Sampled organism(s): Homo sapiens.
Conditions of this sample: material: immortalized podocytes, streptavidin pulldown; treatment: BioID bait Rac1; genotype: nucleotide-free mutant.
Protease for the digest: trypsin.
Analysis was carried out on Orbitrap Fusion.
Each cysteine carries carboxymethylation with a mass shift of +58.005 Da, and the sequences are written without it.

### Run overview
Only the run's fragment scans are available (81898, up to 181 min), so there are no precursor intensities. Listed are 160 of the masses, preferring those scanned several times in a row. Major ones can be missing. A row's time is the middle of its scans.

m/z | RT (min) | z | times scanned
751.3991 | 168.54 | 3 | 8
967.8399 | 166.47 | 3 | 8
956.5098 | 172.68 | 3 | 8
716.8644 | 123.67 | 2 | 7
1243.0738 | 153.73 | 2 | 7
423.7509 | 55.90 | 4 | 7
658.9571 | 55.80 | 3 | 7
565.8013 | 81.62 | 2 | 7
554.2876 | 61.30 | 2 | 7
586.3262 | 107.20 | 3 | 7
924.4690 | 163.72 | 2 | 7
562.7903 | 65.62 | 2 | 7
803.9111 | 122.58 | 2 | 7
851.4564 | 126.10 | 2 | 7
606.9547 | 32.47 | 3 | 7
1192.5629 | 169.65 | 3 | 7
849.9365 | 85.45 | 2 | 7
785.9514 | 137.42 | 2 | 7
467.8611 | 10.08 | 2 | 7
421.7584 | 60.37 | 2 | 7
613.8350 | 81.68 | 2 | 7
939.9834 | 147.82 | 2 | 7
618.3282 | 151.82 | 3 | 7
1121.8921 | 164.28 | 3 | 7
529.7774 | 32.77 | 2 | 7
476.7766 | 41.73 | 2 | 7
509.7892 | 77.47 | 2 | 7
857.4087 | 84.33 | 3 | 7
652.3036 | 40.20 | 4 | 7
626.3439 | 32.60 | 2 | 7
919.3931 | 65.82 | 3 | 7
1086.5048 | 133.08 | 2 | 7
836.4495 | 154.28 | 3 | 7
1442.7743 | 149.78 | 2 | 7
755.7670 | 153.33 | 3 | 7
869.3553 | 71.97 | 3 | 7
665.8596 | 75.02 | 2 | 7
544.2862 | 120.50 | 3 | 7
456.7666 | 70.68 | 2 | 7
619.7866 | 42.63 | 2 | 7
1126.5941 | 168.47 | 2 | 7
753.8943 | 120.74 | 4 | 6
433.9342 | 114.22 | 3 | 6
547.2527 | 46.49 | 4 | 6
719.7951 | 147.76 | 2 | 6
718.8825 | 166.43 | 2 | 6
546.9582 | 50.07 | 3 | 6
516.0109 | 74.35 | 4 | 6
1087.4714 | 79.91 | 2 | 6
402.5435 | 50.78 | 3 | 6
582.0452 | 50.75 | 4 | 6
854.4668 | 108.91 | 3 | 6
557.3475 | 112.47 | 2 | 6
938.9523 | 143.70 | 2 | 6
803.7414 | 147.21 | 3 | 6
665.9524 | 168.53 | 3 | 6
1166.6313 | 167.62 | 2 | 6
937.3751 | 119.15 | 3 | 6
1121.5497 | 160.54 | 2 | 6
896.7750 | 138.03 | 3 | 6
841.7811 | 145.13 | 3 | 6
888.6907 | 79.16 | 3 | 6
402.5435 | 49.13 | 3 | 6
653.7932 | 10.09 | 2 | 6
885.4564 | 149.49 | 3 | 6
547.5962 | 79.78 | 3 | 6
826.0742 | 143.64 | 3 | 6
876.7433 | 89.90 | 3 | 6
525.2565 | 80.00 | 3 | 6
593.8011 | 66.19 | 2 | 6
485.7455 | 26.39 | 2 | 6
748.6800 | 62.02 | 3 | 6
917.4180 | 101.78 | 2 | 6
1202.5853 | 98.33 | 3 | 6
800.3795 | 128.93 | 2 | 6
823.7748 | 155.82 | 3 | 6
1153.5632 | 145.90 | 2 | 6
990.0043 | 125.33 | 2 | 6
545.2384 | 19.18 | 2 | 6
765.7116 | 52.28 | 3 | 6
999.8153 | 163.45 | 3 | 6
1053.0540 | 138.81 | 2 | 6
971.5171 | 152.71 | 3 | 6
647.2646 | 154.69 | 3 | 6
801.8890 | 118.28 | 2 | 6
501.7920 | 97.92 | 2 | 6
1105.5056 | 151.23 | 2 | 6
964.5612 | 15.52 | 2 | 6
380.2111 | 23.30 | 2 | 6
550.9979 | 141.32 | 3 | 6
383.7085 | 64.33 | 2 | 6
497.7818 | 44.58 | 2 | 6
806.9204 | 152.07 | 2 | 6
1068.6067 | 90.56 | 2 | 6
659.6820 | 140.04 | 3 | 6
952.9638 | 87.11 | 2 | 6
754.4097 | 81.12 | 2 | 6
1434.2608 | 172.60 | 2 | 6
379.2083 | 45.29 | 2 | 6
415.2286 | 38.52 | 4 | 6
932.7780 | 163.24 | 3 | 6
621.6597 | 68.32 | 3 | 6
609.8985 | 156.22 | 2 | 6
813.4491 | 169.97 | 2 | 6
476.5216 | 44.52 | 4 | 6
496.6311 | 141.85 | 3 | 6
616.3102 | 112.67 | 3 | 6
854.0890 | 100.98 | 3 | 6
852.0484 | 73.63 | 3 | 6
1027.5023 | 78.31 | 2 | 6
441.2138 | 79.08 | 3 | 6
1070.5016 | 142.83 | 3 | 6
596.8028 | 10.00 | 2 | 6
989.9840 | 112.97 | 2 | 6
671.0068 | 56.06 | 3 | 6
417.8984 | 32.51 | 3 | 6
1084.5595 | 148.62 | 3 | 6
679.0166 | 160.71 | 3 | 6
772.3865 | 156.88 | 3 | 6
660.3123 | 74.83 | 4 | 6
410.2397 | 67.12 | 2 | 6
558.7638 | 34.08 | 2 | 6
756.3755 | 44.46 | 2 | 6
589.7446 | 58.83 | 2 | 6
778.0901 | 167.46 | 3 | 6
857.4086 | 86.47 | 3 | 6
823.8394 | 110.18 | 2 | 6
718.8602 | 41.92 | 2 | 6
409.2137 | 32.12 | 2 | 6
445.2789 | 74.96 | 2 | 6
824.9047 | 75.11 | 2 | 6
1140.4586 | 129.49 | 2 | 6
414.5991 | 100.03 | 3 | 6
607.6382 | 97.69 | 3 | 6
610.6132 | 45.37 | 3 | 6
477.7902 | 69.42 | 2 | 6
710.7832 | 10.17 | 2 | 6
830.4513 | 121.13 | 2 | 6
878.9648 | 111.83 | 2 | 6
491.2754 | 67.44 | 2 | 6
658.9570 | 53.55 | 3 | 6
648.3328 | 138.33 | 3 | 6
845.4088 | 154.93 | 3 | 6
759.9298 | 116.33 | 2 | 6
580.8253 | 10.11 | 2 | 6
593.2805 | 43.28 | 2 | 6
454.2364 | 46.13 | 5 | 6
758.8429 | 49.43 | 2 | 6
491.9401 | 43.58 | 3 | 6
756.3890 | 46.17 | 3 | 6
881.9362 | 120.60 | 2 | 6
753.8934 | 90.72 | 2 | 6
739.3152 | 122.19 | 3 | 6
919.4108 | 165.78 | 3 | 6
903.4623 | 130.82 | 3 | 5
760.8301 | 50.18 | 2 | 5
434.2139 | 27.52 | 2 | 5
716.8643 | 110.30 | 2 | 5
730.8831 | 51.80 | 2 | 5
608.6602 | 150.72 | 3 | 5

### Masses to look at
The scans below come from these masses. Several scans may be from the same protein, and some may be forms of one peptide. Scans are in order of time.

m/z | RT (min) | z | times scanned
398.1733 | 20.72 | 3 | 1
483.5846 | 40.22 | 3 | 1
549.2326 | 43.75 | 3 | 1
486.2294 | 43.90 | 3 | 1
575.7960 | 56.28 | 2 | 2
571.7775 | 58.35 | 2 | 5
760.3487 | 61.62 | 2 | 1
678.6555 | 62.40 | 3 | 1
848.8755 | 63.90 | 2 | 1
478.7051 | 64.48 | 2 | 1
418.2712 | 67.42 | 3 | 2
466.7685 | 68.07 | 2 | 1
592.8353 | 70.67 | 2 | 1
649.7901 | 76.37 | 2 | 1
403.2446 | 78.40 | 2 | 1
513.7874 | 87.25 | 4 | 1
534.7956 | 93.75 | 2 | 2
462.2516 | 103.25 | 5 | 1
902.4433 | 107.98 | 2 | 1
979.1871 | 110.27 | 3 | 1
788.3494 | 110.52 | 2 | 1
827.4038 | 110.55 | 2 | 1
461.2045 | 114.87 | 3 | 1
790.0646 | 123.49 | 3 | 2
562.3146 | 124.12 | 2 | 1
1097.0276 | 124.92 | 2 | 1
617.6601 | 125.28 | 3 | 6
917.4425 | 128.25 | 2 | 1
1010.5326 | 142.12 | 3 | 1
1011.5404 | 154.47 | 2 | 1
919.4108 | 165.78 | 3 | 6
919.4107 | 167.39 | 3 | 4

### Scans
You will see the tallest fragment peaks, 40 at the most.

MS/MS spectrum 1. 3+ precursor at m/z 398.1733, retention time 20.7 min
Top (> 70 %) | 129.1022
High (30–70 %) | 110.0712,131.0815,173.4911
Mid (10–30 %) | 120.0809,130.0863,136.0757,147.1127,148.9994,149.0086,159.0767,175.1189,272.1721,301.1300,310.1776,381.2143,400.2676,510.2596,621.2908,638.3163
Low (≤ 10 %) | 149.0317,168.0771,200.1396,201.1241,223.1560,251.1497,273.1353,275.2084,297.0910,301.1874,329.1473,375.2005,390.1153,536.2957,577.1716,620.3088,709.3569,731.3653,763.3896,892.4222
What each peak is:
| m/z | ion |
|---|---|
| 175.1189 | y1 +R |
| 272.1721 | y2 +P |
| 400.2676 | y3 +K |
| 731.3653 | y6 +DSE |
| 301.1300 | b2 +HY |
| 577.1716 | b4 +CD |
| 273.1353 | a2 |
| 110.0712 | immonium H |
| 136.0757 | immonium Y |
Suggested sequence: HYCDSEKPR
Estimated confidence: almost certain

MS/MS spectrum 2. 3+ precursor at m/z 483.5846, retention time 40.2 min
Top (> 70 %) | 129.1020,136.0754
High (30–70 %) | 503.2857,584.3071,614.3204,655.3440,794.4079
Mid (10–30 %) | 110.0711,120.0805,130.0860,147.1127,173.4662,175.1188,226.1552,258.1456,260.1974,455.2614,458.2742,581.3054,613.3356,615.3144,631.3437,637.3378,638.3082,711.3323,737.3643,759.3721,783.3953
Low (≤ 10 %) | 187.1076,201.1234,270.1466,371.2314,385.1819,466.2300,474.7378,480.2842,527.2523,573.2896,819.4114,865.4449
What each peak is:
| m/z | ion |
|---|---|
| 147.1127 | y1 +K |
| 260.1974 | y2 +L |
| 503.2857 | y4 +NE |
| 631.3437 | y5 +Q |
| 794.4079 | y6 +Y |
| 865.4449 | y7 +A |
| 226.1552 | b2 +KP |
| 455.2614 | b4 +TQ |
| 584.3071 | b5 +E |
| 655.3440 | b6 +A |
| 129.1020 | y1-H2O |
| 130.0860 | y1-NH3 |
| 371.2314 | y3-H2O |
| 613.3356 | y5-H2O |
| 614.3204 | y5-NH3 |
| 637.3378 | b6-H2O |
| 527.2523 | int. PTQEA |
| 136.0754 | immonium Y |
Suggested sequence: KPTQEAYQNELK
Estimated confidence: almost certain

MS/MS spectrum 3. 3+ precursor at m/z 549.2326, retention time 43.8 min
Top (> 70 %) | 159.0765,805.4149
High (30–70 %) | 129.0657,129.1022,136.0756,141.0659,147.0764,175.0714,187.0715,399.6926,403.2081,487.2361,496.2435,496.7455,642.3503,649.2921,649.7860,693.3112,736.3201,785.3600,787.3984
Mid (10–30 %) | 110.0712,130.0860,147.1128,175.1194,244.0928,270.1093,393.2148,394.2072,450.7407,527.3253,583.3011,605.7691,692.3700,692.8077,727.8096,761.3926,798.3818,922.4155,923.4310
What each peak is:
| m/z | ion |
|---|---|
| 175.1194 | y1 +R |
| 583.3011 | y4 +NFF |
| 785.3600 | y6 +SD |
| 922.4155 | y7 +H |
| 605.7691 | y10²⁺ +SSN |
| 649.2921 | y11²⁺ +S |
| 692.8077 | y12²⁺ +S |
| 736.3201 | y13²⁺ +S |
| 175.0714 | b2 +SS |
| 727.8096 | y13-NH3²⁺ |
| 244.0928 | b3-H2O |
| 147.0764 | a2 |
| 110.0712 | immonium H |
| 693.3112 | y12²⁺+i |
Suggested sequence: SSSSSSSNHSDNFFR
Estimated confidence: almost certain

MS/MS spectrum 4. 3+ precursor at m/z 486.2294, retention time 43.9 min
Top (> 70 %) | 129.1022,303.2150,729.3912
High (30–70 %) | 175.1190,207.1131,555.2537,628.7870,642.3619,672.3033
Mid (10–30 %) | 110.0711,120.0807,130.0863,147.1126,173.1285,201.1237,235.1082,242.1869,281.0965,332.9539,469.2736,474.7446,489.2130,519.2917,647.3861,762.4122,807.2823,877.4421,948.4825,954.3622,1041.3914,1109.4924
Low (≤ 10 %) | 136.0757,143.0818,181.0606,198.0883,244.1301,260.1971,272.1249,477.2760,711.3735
What each peak is:
| m/z | ion |
|---|---|
| 175.1190 | y1 +R |
| 303.2150 | y2 +K |
| 519.2917 | y4 +TD |
| 647.3861 | y5 +K |
| 762.4122 | y6 +D |
| 877.4421 | y7 +D |
| 948.4825 | y8 +A |
| 474.7446 | y8²⁺ |
| 1109.4924 | y9 +C |
| 555.2537 | y9²⁺ |
| 628.7870 | y10²⁺ +F |
| 672.3033 | y11²⁺ +S |
| 201.1237 | b2 +IS |
| 173.1285 | a2 |
| 207.1131 | int. SF-CO |
| 235.1082 | int. SF |
| 244.1301 | int. DK |
| 120.0807 | immonium F |
Suggested sequence: ISFCADDKTDKR
Estimated confidence: almost certain

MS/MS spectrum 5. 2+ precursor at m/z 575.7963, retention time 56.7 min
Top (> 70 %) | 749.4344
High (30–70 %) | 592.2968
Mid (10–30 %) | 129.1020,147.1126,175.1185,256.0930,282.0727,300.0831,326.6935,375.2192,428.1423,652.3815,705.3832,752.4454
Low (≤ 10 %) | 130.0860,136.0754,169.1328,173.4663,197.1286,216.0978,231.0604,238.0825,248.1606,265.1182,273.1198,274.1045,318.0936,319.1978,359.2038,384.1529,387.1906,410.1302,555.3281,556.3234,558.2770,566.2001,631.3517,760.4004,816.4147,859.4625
What each peak is:
| m/z | ion |
|---|---|
| 175.1185 | y1 +R |
| 359.2038 | y3 +PS |
| 555.3281 | y5 +PV |
| 652.3815 | y6 +P |
| 326.6935 | y6²⁺ |
| 749.4344 | y7 +P |
| 375.2192 | y7²⁺ |
| 274.1045 | b3 +N(deam)GT |
| 256.0930 | b3-H2O |
| 384.1529 | b4-H2O |
| 169.1328 | int. PV-CO |
| 197.1286 | int. PV |
Suggested sequence: N(deam)GTQPPPVPSR
Estimated confidence: almost certain

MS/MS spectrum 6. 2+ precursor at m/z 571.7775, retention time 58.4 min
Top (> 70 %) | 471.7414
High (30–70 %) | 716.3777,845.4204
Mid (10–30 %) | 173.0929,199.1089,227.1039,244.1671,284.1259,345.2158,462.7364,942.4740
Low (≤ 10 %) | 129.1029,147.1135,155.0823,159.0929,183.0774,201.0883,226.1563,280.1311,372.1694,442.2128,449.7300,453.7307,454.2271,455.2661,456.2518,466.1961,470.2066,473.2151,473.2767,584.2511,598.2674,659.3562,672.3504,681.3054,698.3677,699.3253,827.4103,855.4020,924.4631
What each peak is:
| m/z | ion |
|---|---|
| 147.1135 | y1 +K |
| 244.1671 | y2 +P |
| 345.2158 | y3 +T |
| 473.2767 | y4 +Q |
| 659.3562 | y5 +W |
| 716.3777 | y6 +G |
| 845.4204 | y7 +E |
| 942.4740 | y8 +P |
| 471.7414 | y8²⁺ |
| 201.0883 | b2 +EA |
| 129.1029 | y1-H2O |
| 226.1563 | y2-H2O |
| 455.2661 | y4-H2O |
| 456.2518 | y4-NH3 |
| 698.3677 | y6-H2O |
| 827.4103 | y7-H2O |
| 924.4631 | y8-H2O |
| 462.7364 | y8-H2O²⁺ |
| 183.0774 | b2-H2O |
| 280.1311 | b3-H2O |
| 466.1961 | b5-H2O |
| 173.0929 | a2 |
| 199.1089 | int. TP |
| 227.1039 | int. PE |
| 284.1259 | int. PEG |
| 372.1694 | int. GWQ |
| 470.2066 | int. PEGW |
| 473.2151 | int. GWQT |
| 598.2674 | int. PEGWQ |
| 159.0929 | immonium W |
Suggested sequence: EAPEGWQTPK
Estimated confidence: almost certain

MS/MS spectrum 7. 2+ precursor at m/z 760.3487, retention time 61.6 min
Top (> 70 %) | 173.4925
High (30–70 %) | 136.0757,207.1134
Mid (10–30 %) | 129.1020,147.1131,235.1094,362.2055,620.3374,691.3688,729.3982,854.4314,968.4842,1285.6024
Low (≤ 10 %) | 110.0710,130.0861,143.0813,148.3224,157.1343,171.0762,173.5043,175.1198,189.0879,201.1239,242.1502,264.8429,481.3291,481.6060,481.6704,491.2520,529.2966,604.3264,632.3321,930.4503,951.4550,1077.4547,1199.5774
What each peak is:
| m/z | ion |
|---|---|
| 147.1131 | y1 +K |
| 362.2055 | y3 +SQ |
| 491.2520 | y4 +E |
| 604.3264 | y5 +L |
| 691.3688 | y6 +S |
| 854.4314 | y7 +Y |
| 968.4842 | y8 +N |
| 1285.6024 | y11 +STE |
| 235.1094 | b2 +AY |
| 129.1020 | y1-H2O |
| 130.0861 | y1-NH3 |
| 951.4550 | y8-NH3 |
| 207.1134 | a2 |
| 171.0762 | int. ST-H2O |
| 189.0879 | int. ST |
| 201.1239 | int. SL |
| 136.0757 | immonium Y |
Suggested sequence: AYSTENYSLESQK
Estimated confidence: almost certain

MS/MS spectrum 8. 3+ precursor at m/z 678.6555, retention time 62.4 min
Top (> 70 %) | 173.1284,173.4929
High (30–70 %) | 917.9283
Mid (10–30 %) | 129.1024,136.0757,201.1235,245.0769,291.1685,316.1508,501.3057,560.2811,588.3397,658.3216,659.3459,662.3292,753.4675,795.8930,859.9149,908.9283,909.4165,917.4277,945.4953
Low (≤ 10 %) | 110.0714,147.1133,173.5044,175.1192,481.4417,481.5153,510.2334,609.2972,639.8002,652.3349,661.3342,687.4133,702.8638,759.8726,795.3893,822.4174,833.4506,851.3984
What each peak is:
| m/z | ion |
|---|---|
| 147.1133 | y1 +K |
| 291.1685 | y3 +GS |
| 501.3057 | y5 +PL |
| 588.3397 | y6 +S |
| 687.4133 | y7 +V |
| 945.4953 | y9 +EE |
| 759.8726 | y14²⁺ |
| 795.3893 | y15²⁺ +A |
| 859.9149 | y16²⁺ +E |
| 917.4277 | y17²⁺ +D |
| 201.1235 | b2 +SL |
| 316.1508 | b3 +D |
| 129.1024 | y1-H2O |
| 851.3984 | y16-NH3²⁺ |
| 173.1284 | a2 |
| 245.0769 | int. DE |
| 795.8930 | y15²⁺+i |
| 917.9283 | y17²⁺+i |
Suggested sequence: SLDEADSENKEEVSPLGSK
Estimated confidence: almost certain

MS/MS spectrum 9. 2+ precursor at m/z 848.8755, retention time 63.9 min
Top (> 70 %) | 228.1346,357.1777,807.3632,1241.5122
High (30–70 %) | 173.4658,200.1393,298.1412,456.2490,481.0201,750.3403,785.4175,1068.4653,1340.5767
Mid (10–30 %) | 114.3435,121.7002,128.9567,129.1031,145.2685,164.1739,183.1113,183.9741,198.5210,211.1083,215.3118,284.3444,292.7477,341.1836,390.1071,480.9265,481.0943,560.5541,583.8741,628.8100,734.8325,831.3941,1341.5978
What each peak is:
| m/z | ion |
|---|---|
| 750.3403 | y8 |
| 807.3632 | y9 +G |
| 1241.5122 | y13 |
| 1340.5767 | y14 +V |
| 228.1346 | b2 +NL |
| 357.1777 | b3 +E |
| 456.2490 | b4 +V |
| 211.1083 | b2-NH3 |
| 200.1393 | a2 |
Suggested sequence: NLEVSSCVGSGGSSEAR
Estimated confidence: highly likely

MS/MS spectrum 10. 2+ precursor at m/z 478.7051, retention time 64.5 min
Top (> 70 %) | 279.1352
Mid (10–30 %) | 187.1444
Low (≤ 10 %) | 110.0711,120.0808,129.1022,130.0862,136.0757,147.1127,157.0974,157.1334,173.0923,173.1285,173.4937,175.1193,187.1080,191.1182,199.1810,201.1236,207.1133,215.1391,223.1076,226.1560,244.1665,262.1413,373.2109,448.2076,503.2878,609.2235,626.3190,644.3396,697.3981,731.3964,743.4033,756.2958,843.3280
Relative to scan 4, this peptide measures about 500.27 Da lighter. Recurring here: that scan's b2. Shifted by that mass: that scan's y5 to 147.1127 (y1 here), y6 to 262.1413 (y2 here), y8 to 448.2076 (y4 here), y9 to 609.2235 (y5 here).
What each peak is:
| m/z | ion |
|---|---|
| 147.1127 | y1 +K |
| 262.1413 | y2 +D |
| 448.2076 | y4 +AD |
| 609.2235 | y5 +C |
| 756.2958 | y6 +F |
| 843.3280 | y7 +S |
| 201.1236 | b2 +IS |
| 129.1022 | y1-H2O |
| 130.0862 | y1-NH3 |
| 173.1285 | a2 |
| 120.0808 | immonium F |
Suggested sequence: ISFCADDK
Estimated confidence: almost certain

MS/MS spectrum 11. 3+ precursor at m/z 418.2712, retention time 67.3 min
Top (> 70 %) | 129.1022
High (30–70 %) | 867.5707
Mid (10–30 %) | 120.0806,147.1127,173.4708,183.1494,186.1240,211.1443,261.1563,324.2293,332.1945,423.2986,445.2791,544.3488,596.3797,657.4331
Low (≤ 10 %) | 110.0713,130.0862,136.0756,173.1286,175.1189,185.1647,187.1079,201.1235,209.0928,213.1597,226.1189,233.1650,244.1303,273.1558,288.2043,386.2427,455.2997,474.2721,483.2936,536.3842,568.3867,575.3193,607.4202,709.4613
What each peak is:
| m/z | ion |
|---|---|
| 147.1127 | y1 +K |
| 261.1563 | y2 +N |
| 332.1945 | y3 +A |
| 445.2791 | y4 +L |
| 544.3488 | y5 +V |
| 657.4331 | y6 +L |
| 867.5707 | y8 +PI |
| 201.1235 | b2 +IS |
| 386.2427 | b4 +GK |
| 483.2936 | b5 +P |
| 596.3797 | b6 +I |
| 709.4613 | b7 +L |
| 129.1022 | y1-H2O |
| 130.0862 | y1-NH3 |
| 244.1303 | y2-NH3 |
| 173.1286 | a2 |
| 455.2997 | a5 |
| 568.3867 | a6 |
| 273.1558 | int. SGK |
| 324.2293 | int. PIL |
| 423.2986 | int. PILV |
| 536.3842 | int. PILVL |
| 607.4202 | int. PILVLA |
Suggested sequence: ISGKPILVLANK
Estimated confidence: almost certain

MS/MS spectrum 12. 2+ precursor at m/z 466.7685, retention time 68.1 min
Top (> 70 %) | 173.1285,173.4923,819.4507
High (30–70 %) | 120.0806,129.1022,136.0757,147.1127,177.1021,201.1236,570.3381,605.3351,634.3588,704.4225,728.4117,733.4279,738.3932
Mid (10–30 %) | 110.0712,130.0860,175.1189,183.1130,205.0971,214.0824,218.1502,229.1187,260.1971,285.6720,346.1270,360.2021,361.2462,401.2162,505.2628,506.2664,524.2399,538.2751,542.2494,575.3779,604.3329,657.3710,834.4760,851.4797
What each peak is:
| m/z | ion |
|---|---|
| 147.1127 | y1 +K |
| 260.1971 | y2 +I |
| 361.2462 | y3 +T |
| 575.3779 | y5 +TL |
| 704.4225 | y6 +E |
| 819.4507 | y7 +D |
| 229.1187 | b2 +ID |
| 129.1022 | y1-H2O |
| 130.0860 | y1-NH3 |
| 201.1236 | a2 |
| 346.1270 | int. DET |
Suggested sequence: IDETLTIK
Estimated confidence: almost certain

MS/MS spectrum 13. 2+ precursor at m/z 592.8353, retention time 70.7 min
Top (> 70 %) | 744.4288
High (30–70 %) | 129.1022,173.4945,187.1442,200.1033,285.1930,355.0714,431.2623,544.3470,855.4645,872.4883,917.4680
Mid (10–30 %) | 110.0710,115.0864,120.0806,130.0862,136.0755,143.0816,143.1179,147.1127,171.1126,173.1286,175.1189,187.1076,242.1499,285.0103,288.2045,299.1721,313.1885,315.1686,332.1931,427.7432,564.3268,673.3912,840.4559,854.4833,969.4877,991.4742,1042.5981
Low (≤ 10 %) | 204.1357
What each peak is:
| m/z | ion |
|---|---|
| 147.1127 | y1 +K |
| 431.2623 | y4 +GQV |
| 544.3470 | y5 +I |
| 673.3912 | y6 +E |
| 744.4288 | y7 +A |
| 872.4883 | y8 +Q |
| 1042.5981 | y10 +GL |
| 143.0816 | b2 +AA |
| 200.1033 | b3 +G |
| 313.1885 | b4 +L |
| 129.1022 | y1-H2O |
| 130.0862 | y1-NH3 |
| 854.4833 | y8-H2O |
| 855.4645 | y8-NH3 |
| 427.7432 | y8-H2O²⁺ |
| 115.0864 | a2 |
| 285.1930 | a4 |
| 143.1179 | int. GL-CO |
| 171.1126 | int. GL |
| 242.1499 | int. LQ |
| 299.1721 | int. GLQ |
Suggested sequence: AAGLQAEIGQVK
Estimated confidence: almost certain

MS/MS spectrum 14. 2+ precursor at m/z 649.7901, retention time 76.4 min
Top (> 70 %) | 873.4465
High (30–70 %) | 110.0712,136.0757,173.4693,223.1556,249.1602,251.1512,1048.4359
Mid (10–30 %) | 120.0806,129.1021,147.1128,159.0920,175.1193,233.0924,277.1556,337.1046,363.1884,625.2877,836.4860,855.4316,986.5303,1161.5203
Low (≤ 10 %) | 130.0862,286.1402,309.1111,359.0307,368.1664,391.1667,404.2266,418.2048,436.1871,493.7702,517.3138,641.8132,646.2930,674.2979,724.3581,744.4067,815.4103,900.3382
What each peak is:
| m/z | ion |
|---|---|
| 147.1128 | y1 +K |
| 363.1884 | y3 +SE |
| 625.2877 | y5 +FD |
| 724.3581 | y6 +V |
| 1048.4359 | y8 +CY |
| 1161.5203 | y9 +L |
| 251.1512 | b2 +HL |
| 674.2979 | b5 +CYV |
| 129.1021 | y1-H2O |
| 130.0862 | y1-NH3 |
| 223.1556 | a2 |
| 110.0712 | immonium H |
| 120.0806 | immonium F |
| 136.0757 | immonium Y |
Suggested sequence: HLCYVFDSEK
Estimated confidence: almost certain

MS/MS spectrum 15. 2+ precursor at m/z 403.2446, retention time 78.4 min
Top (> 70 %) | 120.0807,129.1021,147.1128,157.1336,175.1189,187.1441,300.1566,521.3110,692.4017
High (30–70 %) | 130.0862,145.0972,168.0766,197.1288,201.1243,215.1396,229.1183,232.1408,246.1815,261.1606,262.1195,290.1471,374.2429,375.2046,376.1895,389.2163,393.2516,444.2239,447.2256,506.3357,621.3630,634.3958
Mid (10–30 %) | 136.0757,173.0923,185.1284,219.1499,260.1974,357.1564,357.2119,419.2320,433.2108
What each peak is:
| m/z | ion |
|---|---|
| 147.1128 | y1 +K |
| 246.1815 | y2 +V |
| 393.2516 | y3 +F |
| 506.3357 | y4 +I |
| 621.3630 | y5 +D |
| 692.4017 | y6 +A |
| 185.1284 | b2 +IA |
| 300.1566 | b3 +D |
| 129.1021 | y1-H2O |
| 130.0862 | y1-NH3 |
| 157.1336 | a2 |
| 376.1895 | int. DIF |
| 447.2256 | int. ADIF |
| 120.0807 | immonium F |
Suggested sequence: IADIFVK
Estimated confidence: almost certain

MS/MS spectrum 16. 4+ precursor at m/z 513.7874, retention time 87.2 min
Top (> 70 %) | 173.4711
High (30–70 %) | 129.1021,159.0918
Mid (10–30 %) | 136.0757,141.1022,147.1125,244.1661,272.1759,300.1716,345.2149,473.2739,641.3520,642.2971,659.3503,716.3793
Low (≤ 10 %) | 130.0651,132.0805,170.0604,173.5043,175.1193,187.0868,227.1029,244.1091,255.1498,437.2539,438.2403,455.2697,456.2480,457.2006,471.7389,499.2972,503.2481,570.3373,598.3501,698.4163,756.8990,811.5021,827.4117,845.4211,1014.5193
Against scan 6, this peptide measures about 909.58 Da heavier. Recurring here: scan 6's y1, y2, y3, y4, y5, y6, y7 and y8²⁺.
What each peak is:
| m/z | ion |
|---|---|
| 147.1125 | y1 +K |
| 244.1661 | y2 +P |
| 345.2149 | y3 +T |
| 473.2739 | y4 +Q |
| 659.3503 | y5 +W |
| 716.3793 | y6 +G |
| 845.4211 | y7 +E |
| 471.7389 | y8²⁺ +P |
| 300.1716 | b2 +IW |
| 129.1021 | y1-H2O |
| 456.2480 | y4-NH3 |
| 827.4117 | y7-H2O |
| 272.1759 | a2 |
| 227.1029 | int. PE |
| 244.1091 | int. GW |
| 159.0918 | immonium W |
Suggested sequence: IWLKAGLKEAPEGWQTPK
Estimated confidence: almost certain

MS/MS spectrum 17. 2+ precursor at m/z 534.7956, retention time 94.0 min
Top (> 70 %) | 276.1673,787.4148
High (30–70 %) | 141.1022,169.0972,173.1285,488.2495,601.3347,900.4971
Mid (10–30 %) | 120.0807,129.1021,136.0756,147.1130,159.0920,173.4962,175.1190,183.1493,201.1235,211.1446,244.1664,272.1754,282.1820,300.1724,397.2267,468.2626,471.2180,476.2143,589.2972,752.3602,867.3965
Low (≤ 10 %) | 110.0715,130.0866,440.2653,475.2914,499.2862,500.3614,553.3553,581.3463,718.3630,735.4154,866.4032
What each peak is:
| m/z | ion |
|---|---|
| 175.1190 | y1 +R |
| 276.1673 | y2 +T |
| 488.2495 | y4 +PD |
| 601.3347 | y5 +I |
| 787.4148 | y6 +W |
| 900.4971 | y7 +I |
| 499.2862 | y8²⁺ +P |
| 169.0972 | b2 +AP |
| 282.1820 | b3 +I |
| 468.2626 | b4 +W |
| 581.3463 | b5 +I |
| 471.2180 | y4-NH3 |
| 141.1022 | a2 |
| 440.2653 | a4 |
| 553.3553 | a5 |
| 183.1493 | int. PI-CO |
| 211.1446 | int. PI |
| 272.1754 | int. IW-CO |
| 300.1724 | int. IW |
| 397.2267 | int. PIW |
| 159.0920 | immonium W |
Suggested sequence: APIWIPDTR
Estimated confidence: almost certain

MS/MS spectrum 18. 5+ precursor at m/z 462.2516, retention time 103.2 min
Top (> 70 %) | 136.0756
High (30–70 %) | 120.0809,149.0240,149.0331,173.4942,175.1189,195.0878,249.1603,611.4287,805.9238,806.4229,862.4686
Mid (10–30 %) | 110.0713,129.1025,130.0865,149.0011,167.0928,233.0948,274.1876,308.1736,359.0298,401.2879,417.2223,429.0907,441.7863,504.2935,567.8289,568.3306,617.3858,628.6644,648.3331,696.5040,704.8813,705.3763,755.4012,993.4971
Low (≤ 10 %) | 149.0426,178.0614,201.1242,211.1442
What each peak is:
| m/z | ion |
|---|---|
| 175.1189 | y1 +R |
| 401.2879 | y3 +IL |
| 611.4287 | y5 +PL |
| 441.7863 | y7²⁺ +RD |
| 567.8289 | y9²⁺ +HD |
| 648.3331 | y10²⁺ +C |
| 704.8813 | y11²⁺ +L |
| 755.4012 | y12²⁺ +T |
| 805.9238 | y13²⁺ +T |
| 862.4686 | y14²⁺ +L |
| 249.1603 | a2 |
| 167.0928 | int. GH-CO |
| 195.0878 | int. GH |
| 211.1442 | int. PL |
| 308.1736 | int. IGH |
| 110.0713 | immonium H |
| 136.0756 | immonium Y |
| 568.3306 | y9²⁺+i |
| 806.4229 | y13²⁺+i |
Suggested sequence: LYIGHLTTLCHDRDPLILR
Estimated confidence: almost certain

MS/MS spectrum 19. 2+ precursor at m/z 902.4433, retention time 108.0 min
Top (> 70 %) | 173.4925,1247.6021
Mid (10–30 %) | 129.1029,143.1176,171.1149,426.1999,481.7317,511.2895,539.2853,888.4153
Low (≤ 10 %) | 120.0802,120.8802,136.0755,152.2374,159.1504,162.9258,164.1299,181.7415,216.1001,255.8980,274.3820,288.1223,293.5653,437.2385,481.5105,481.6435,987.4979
What each peak is:
| m/z | ion |
|---|---|
| 888.4153 | y7 |
| 987.4979 | y8 +V |
| 1247.6021 | y10 +PY |
| 171.1149 | b2 +GI |
| 129.1029 | y1-H2O |
| 539.2853 | b6-H2O |
| 143.1176 | a2 |
| 120.0802 | immonium F |
| 136.0755 | immonium Y |
Suggested sequence: GIEGTVPYVTTDYNFK
Estimated confidence: highly likely

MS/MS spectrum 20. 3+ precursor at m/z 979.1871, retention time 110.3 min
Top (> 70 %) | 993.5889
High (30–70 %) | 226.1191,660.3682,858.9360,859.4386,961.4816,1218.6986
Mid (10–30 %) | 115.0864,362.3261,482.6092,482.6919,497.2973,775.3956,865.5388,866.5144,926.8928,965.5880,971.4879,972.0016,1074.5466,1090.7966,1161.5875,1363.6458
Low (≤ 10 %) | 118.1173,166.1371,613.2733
What each peak is: no ion series assigned
Suggested sequence: no peptide assigned

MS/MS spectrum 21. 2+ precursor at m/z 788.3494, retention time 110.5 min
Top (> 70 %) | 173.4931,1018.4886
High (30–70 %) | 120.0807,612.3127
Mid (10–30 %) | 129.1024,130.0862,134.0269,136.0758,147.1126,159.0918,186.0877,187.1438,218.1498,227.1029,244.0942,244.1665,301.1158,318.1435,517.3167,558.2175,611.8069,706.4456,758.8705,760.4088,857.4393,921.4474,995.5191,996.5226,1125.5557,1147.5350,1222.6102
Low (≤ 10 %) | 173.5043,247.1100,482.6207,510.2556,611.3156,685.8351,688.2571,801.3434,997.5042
What each peak is:
| m/z | ion |
|---|---|
| 147.1126 | y1 +K |
| 218.1498 | y2 +A |
| 517.3167 | y4 +WL |
| 760.4088 | y6 +GW |
| 1018.4886 | y8 +PC |
| 1147.5350 | y9 +E |
| 186.0877 | b2 +AN |
| 301.1158 | b3 +D |
| 558.2175 | b5 +QE |
| 129.1024 | y1-H2O |
| 130.0862 | y1-NH3 |
| 688.2571 | int. PCGWW |
| 801.3434 | int. PCGWWL |
| 159.0918 | immonium W |
Suggested sequence: ANDQEPCGWWLAK
Estimated confidence: almost certain

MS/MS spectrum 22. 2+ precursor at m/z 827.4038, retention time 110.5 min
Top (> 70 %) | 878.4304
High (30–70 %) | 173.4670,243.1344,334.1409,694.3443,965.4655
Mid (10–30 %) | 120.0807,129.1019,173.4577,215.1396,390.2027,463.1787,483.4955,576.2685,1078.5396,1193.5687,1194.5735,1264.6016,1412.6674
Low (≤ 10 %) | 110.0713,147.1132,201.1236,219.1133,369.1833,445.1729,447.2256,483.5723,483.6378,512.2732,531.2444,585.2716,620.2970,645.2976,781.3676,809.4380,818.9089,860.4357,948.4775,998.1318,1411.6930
What each peak is:
| m/z | ion |
|---|---|
| 147.1132 | y1 +K |
| 694.3443 | y6 |
| 781.3676 | y7 +S |
| 878.4304 | y8 +P |
| 965.4655 | y9 +S |
| 1078.5396 | y10 +L |
| 1193.5687 | y11 +D |
| 1264.6016 | y12 +A |
| 1411.6930 | y13 +F |
| 243.1344 | b2 +IE |
| 390.2027 | b3 +F |
| 576.2685 | b5 +AD |
| 129.1019 | y1-H2O |
| 215.1396 | a2 |
| 201.1236 | int. LS |
| 219.1133 | int. FA |
| 334.1409 | int. FAD |
| 447.2256 | int. FADL |
| 120.0807 | immonium F |
| 1194.5735 | y11+i |
Suggested sequence: IEFADLSPSPSSFEK
Estimated confidence: almost certain

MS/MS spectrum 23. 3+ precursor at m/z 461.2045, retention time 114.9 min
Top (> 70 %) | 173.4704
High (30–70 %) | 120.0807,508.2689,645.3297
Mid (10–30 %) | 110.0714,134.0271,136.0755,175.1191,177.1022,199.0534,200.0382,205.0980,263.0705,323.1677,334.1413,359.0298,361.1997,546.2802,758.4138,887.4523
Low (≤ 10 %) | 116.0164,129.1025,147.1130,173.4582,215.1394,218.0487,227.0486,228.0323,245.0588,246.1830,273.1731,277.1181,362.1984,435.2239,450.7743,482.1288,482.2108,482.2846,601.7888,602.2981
What each peak is:
| m/z | ion |
|---|---|
| 175.1191 | y1 +R |
| 361.1997 | y2 +W |
| 508.2689 | y3 +F |
| 645.3297 | y4 +H |
| 323.1677 | y4²⁺ |
| 758.4138 | y5 +L |
| 887.4523 | y6 +E |
| 546.2802 | y8²⁺ +GF |
| 435.2239 | y6-H2O²⁺ |
| 601.7888 | y9-H2O²⁺ |
| 134.0271 | a1 |
| 263.0705 | a2 |
| 177.1022 | int. GF-CO |
| 205.0980 | int. GF |
| 277.1181 | int. FE |
| 334.1413 | int. EGF |
| 110.0714 | immonium H |
| 120.0807 | immonium F |
Suggested sequence: CEGFELHFWR
Estimated confidence: almost certain

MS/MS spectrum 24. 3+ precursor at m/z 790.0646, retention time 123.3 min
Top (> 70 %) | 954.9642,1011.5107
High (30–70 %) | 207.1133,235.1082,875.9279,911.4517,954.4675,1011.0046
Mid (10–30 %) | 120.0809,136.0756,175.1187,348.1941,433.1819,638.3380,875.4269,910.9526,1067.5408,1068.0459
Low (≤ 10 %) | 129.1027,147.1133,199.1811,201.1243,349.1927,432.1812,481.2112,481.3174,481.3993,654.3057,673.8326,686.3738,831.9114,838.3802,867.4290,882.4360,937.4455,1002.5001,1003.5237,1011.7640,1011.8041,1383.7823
What each peak is:
| m/z | ion |
|---|---|
| 175.1187 | y1 +R |
| 1003.5237 | y8 |
| 831.9114 | y14²⁺ |
| 875.4269 | y15²⁺ +S |
| 910.9526 | y16²⁺ +A |
| 954.4675 | y17²⁺ +S |
| 1011.0046 | y18²⁺ +L |
| 1067.5408 | y19²⁺ +I |
| 235.1082 | b2 +SF |
| 348.1941 | b3 +I |
| 1002.5001 | y18-NH3²⁺ |
| 207.1133 | a2 |
| 201.1243 | int. LS |
| 120.0809 | immonium F |
| 875.9279 | y15²⁺+i |
| 911.4517 | y16²⁺+i |
| 954.9642 | y17²⁺+i |
| 1011.5107 | y18²⁺+i |
| 1068.0459 | y19²⁺+i |
Suggested sequence: SFILSASSATERDEWLEAISR
Estimated confidence: highly likely

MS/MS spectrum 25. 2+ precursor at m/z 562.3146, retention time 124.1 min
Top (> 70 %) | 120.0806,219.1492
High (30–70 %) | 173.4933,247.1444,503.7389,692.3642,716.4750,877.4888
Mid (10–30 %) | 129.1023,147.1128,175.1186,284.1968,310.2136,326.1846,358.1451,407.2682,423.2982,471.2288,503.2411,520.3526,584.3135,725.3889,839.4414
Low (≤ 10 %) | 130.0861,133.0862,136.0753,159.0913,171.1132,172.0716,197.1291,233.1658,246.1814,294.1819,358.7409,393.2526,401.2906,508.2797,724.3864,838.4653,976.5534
What each peak is:
| m/z | ion |
|---|---|
| 147.1128 | y1 +K |
| 294.1819 | y2 +F |
| 407.2682 | y3 +L |
| 520.3526 | y4 +I |
| 310.2136 | y5²⁺ +V |
| 716.4750 | y6 +P |
| 358.7409 | y6²⁺ |
| 877.4888 | y7 +C |
| 976.5534 | y8 +V |
| 247.1444 | b2 +FV |
| 129.1023 | y1-H2O |
| 130.0861 | y1-NH3 |
| 219.1492 | a2 |
| 197.1291 | int. PV |
| 358.1451 | int. VCP |
| 423.2982 | int. PVIL |
| 471.2288 | int. CPVI |
| 120.0806 | immonium F |
Suggested sequence: FVCPVILFK
Estimated confidence: almost certain

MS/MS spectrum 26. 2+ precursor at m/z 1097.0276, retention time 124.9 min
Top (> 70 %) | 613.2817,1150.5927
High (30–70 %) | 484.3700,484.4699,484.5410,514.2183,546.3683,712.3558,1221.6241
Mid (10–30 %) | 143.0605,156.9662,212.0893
What each peak is:
| m/z | ion |
|---|---|
| 1150.5927 | y10 |
| 1221.6241 | y11 +A |
| 613.2817 | b6 |
| 712.3558 | b7 +V |
| 514.2183 | int. PADTE |
Suggested sequence: VPADTEVVCAPPTAYIDFAR
Estimated confidence: about even

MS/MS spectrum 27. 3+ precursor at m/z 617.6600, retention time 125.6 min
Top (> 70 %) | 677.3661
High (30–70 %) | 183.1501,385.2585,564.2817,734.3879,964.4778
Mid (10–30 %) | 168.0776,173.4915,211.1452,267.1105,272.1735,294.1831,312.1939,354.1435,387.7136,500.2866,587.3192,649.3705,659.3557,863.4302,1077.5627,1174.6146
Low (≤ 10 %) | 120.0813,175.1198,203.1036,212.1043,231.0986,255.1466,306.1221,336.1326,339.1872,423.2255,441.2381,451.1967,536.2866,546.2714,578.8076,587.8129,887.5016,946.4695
What each peak is:
| m/z | ion |
|---|---|
| 175.1198 | y1 +R |
| 734.3879 | y6 |
| 863.4302 | y7 +Q(deam) |
| 964.4778 | y8 +T |
| 887.5016 | b8 |
| 946.4695 | y8-H2O |
| 120.0813 | immonium F |
Suggested sequence: MKTGLIDKTQ(deam)EPFSVR
Estimated confidence: more likely than not

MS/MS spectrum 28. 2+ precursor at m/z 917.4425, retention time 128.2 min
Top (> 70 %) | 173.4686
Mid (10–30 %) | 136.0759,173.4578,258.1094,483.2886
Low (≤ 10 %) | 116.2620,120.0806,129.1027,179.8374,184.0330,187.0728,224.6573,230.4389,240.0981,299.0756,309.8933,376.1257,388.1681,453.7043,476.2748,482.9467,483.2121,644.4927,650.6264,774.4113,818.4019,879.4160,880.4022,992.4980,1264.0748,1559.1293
What each peak is:
| m/z | ion |
|---|---|
| 476.2748 | y4 |
| 879.4160 | y7 +ECL |
| 992.4980 | y8 +I |
| 187.0728 | b2 +EG |
| 258.1094 | b3 +A |
| 129.1027 | y1-H2O |
| 240.0981 | b3-H2O |
Suggested sequence: EGALGEADVIECLSLEK
Estimated confidence: highly likely

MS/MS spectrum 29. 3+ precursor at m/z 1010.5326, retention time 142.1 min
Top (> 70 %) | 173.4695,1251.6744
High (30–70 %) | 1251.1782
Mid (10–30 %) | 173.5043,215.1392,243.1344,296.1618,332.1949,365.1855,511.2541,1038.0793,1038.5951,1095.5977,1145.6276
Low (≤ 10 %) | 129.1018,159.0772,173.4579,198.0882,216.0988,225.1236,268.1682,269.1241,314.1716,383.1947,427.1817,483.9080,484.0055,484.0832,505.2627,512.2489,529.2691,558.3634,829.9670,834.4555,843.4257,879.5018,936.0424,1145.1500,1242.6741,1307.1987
What each peak is:
| m/z | ion |
|---|---|
| 332.1949 | y3 +NAK |
| 558.3634 | y5 +II |
| 1145.6276 | y10 |
| 829.9670 | y16²⁺ |
| 879.5018 | y17²⁺ +V |
| 936.0424 | y18²⁺ +L |
| 1038.0793 | y20²⁺ +GF |
| 1095.5977 | y21²⁺ +D |
| 1145.1500 | y22²⁺ +V |
| 1251.1782 | y24²⁺ +PD |
| 243.1344 | b2 +EL |
| 314.1716 | b3 +A |
| 529.2691 | b5 +SQ |
| 129.1018 | y1-H2O |
| 1242.6741 | y24-NH3²⁺ |
| 225.1236 | b2-H2O |
| 296.1618 | b3-H2O |
| 383.1947 | b4-H2O |
| 511.2541 | b5-H2O |
| 215.1392 | a2 |
| 159.0772 | int. AS |
| 198.0882 | int. SQ-H2O |
| 216.0988 | int. SQ |
| 427.1817 | int. PDVD |
| 1251.6744 | y24²⁺+i |
Suggested sequence: ELASQPDVDGFLVGGASLKPEFVDIINAK
Estimated confidence: highly likely

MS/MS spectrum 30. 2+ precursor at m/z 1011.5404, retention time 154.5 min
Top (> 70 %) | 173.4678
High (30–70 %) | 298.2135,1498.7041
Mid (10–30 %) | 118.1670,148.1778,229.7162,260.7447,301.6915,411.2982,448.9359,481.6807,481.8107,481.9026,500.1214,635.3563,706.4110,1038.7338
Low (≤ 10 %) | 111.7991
What each peak is:
| m/z | ion |
|---|---|
| 1498.7041 | y13 |
| 298.2135 | b3 +ALL |
| 411.2982 | b4 +L |
Suggested sequence: ALLLLPVEQGFTFSGICR
Estimated confidence: about even

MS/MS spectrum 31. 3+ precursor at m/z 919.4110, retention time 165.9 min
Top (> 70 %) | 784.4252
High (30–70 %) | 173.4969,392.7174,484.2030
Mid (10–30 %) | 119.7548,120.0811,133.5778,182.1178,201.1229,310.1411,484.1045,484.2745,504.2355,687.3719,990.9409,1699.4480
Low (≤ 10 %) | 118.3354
What each peak is:
| m/z | ion |
|---|---|
| 687.3719 | y6 |
| 784.4252 | y7 +P |
| 392.7174 | y7²⁺ |
| 504.2355 | b5 |
| 201.1229 | a2 |
| 310.1411 | int. PPD |
| 120.0811 | immonium F |
Suggested sequence: DLFGAEPFDPFNCGAADFPPDIQSK
Estimated confidence: about even

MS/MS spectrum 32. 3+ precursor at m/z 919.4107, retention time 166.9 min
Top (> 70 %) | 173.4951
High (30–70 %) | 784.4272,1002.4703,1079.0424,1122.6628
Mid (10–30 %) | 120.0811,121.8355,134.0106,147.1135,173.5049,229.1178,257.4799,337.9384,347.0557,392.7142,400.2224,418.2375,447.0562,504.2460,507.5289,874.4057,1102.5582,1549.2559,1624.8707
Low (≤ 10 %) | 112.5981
What each peak is:
| m/z | ion |
|---|---|
| 147.1135 | y1 +K |
| 784.4272 | y7 |
| 392.7142 | y7²⁺ |
| 229.1178 | b2 +DL |
| 504.2460 | b5 +FGA |
| 120.0811 | immonium F |
Suggested sequence: DLFGAEPFDPFNCGAADFPPDIQSK
Estimated confidence: about even

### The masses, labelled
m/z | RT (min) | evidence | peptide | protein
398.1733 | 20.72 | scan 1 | HYCDSEKPR | TES
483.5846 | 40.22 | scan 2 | KPTQEAYQNELK | FGD6
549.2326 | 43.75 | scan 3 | SSSSSSSNHSDNFFR | MTMR14
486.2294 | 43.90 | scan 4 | ISFCADDKTDKR | GULP1
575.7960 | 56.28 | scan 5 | N(deam)GTQPPPVPSR | GULP1
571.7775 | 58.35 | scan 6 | EAPEGWQTPK | AURKAIP1
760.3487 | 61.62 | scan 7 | AYSTENYSLESQK | FGD6
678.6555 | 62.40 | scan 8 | SLDEADSENKEEVSPLGSK | FGD6
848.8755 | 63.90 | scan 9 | NLEVSSCVGSGGSSEAR | TNKS1BP1
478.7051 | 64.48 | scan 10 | ISFCADDK | GULP1
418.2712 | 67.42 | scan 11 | ISGKPILVLANK | ARL13B
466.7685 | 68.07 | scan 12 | IDETLTIK | FGD6
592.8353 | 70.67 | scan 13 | AAGLQAEIGQVK | ERC1
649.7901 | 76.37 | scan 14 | HLCYVFDSEK | GULP1
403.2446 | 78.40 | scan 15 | IADIFVK | FGD6
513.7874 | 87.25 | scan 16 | IWLKAGLKEAPEGWQTPK | AURKAIP1
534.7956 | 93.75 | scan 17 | APIWIPDTR | FGD6
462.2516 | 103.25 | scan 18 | LYIGHLTTLCHDRDPLILR | ERC1
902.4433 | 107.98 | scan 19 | GIEGTVPYVTTDYNFK | NOL9
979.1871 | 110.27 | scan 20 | not assigned | -
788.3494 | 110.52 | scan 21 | ANDQEPCGWWLAK | FXR1
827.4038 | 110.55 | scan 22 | IEFADLSPSPSSFEK | FGD6
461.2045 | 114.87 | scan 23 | CEGFELHFWR | TES
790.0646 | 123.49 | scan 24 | SFILSASSATERDEWLEAISR | FGD6
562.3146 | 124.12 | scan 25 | FVCPVILFK | MTMR14
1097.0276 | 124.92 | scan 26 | VPADTEVVCAPPTAYIDFAR (uncertain) | TPI1, if the peptide is right
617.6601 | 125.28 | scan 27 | MKTGLIDKTQ(deam)EPFSVR (uncertain) | RNGTT, if the peptide is right
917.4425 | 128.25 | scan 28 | EGALGEADVIECLSLEK | ARL13B
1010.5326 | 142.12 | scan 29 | ELASQPDVDGFLVGGASLKPEFVDIINAK | TPI1
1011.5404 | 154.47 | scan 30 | ALLLLPVEQGFTFSGICR (uncertain) | NOL9, if the peptide is right
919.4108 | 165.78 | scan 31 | DLFGAEPFDPFNCGAADFPPDIQSK (uncertain) | GULP1, if the peptide is right
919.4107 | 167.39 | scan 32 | DLFGAEPFDPFNCGAADFPPDIQSK (uncertain) | GULP1, if the peptide is right

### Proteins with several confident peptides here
- Scans 1 and 23: 2 peptides of Testin (TES, Q9UGI8). These scans cover residues 29-38 and 292-300 of its 421 residues.
- Scans 2, 7, 8, 12, 15, 17, 22 and 24: 8 peptides of FYVE, RhoGEF and PH domain-containing protein 6 (FGD6, Q6ZV73). These scans cover residues 147-154, 220-234, 690-702, 952-958, 1142-1153, 1160-1180 and 1197-1224 of its 1430 residues.
- Scans 3 and 25: 2 peptides of Phosphatidylinositol-3,5-bisphosphate 3-phosphatase MTMR14 (MTMR14, Q8NCE2). These scans cover residues 129-137 and 512-526 of its 650 residues.
- Scans 4, 5, 10 and 14: 4 peptides of PTB domain-containing engulfment adapter protein 1 (GULP1, Q9UBP9). These scans cover residues 98-109, 123-132 and 235-245 of its 304 residues. Scans 31 and 32 may belong here too.
- Scans 6 and 16: 2 peptides of Small ribosomal subunit protein mS38 (AURKAIP1, Q9NWT8). These scans cover residues 176-193 of its 199 residues.
- Scans 11 and 28: 2 peptides of ADP-ribosylation factor-like protein 13B (ARL13B, Q3SXY8). These scans cover residues 120-131 and 135-151 of its 428 residues.
- Scans 13 and 18: 2 peptides of ELKS/Rab6-interacting/CAST family member 1 (ERC1, Q8IUD2). These scans cover residues 461-472 and 1025-1043 of its 1116 residues.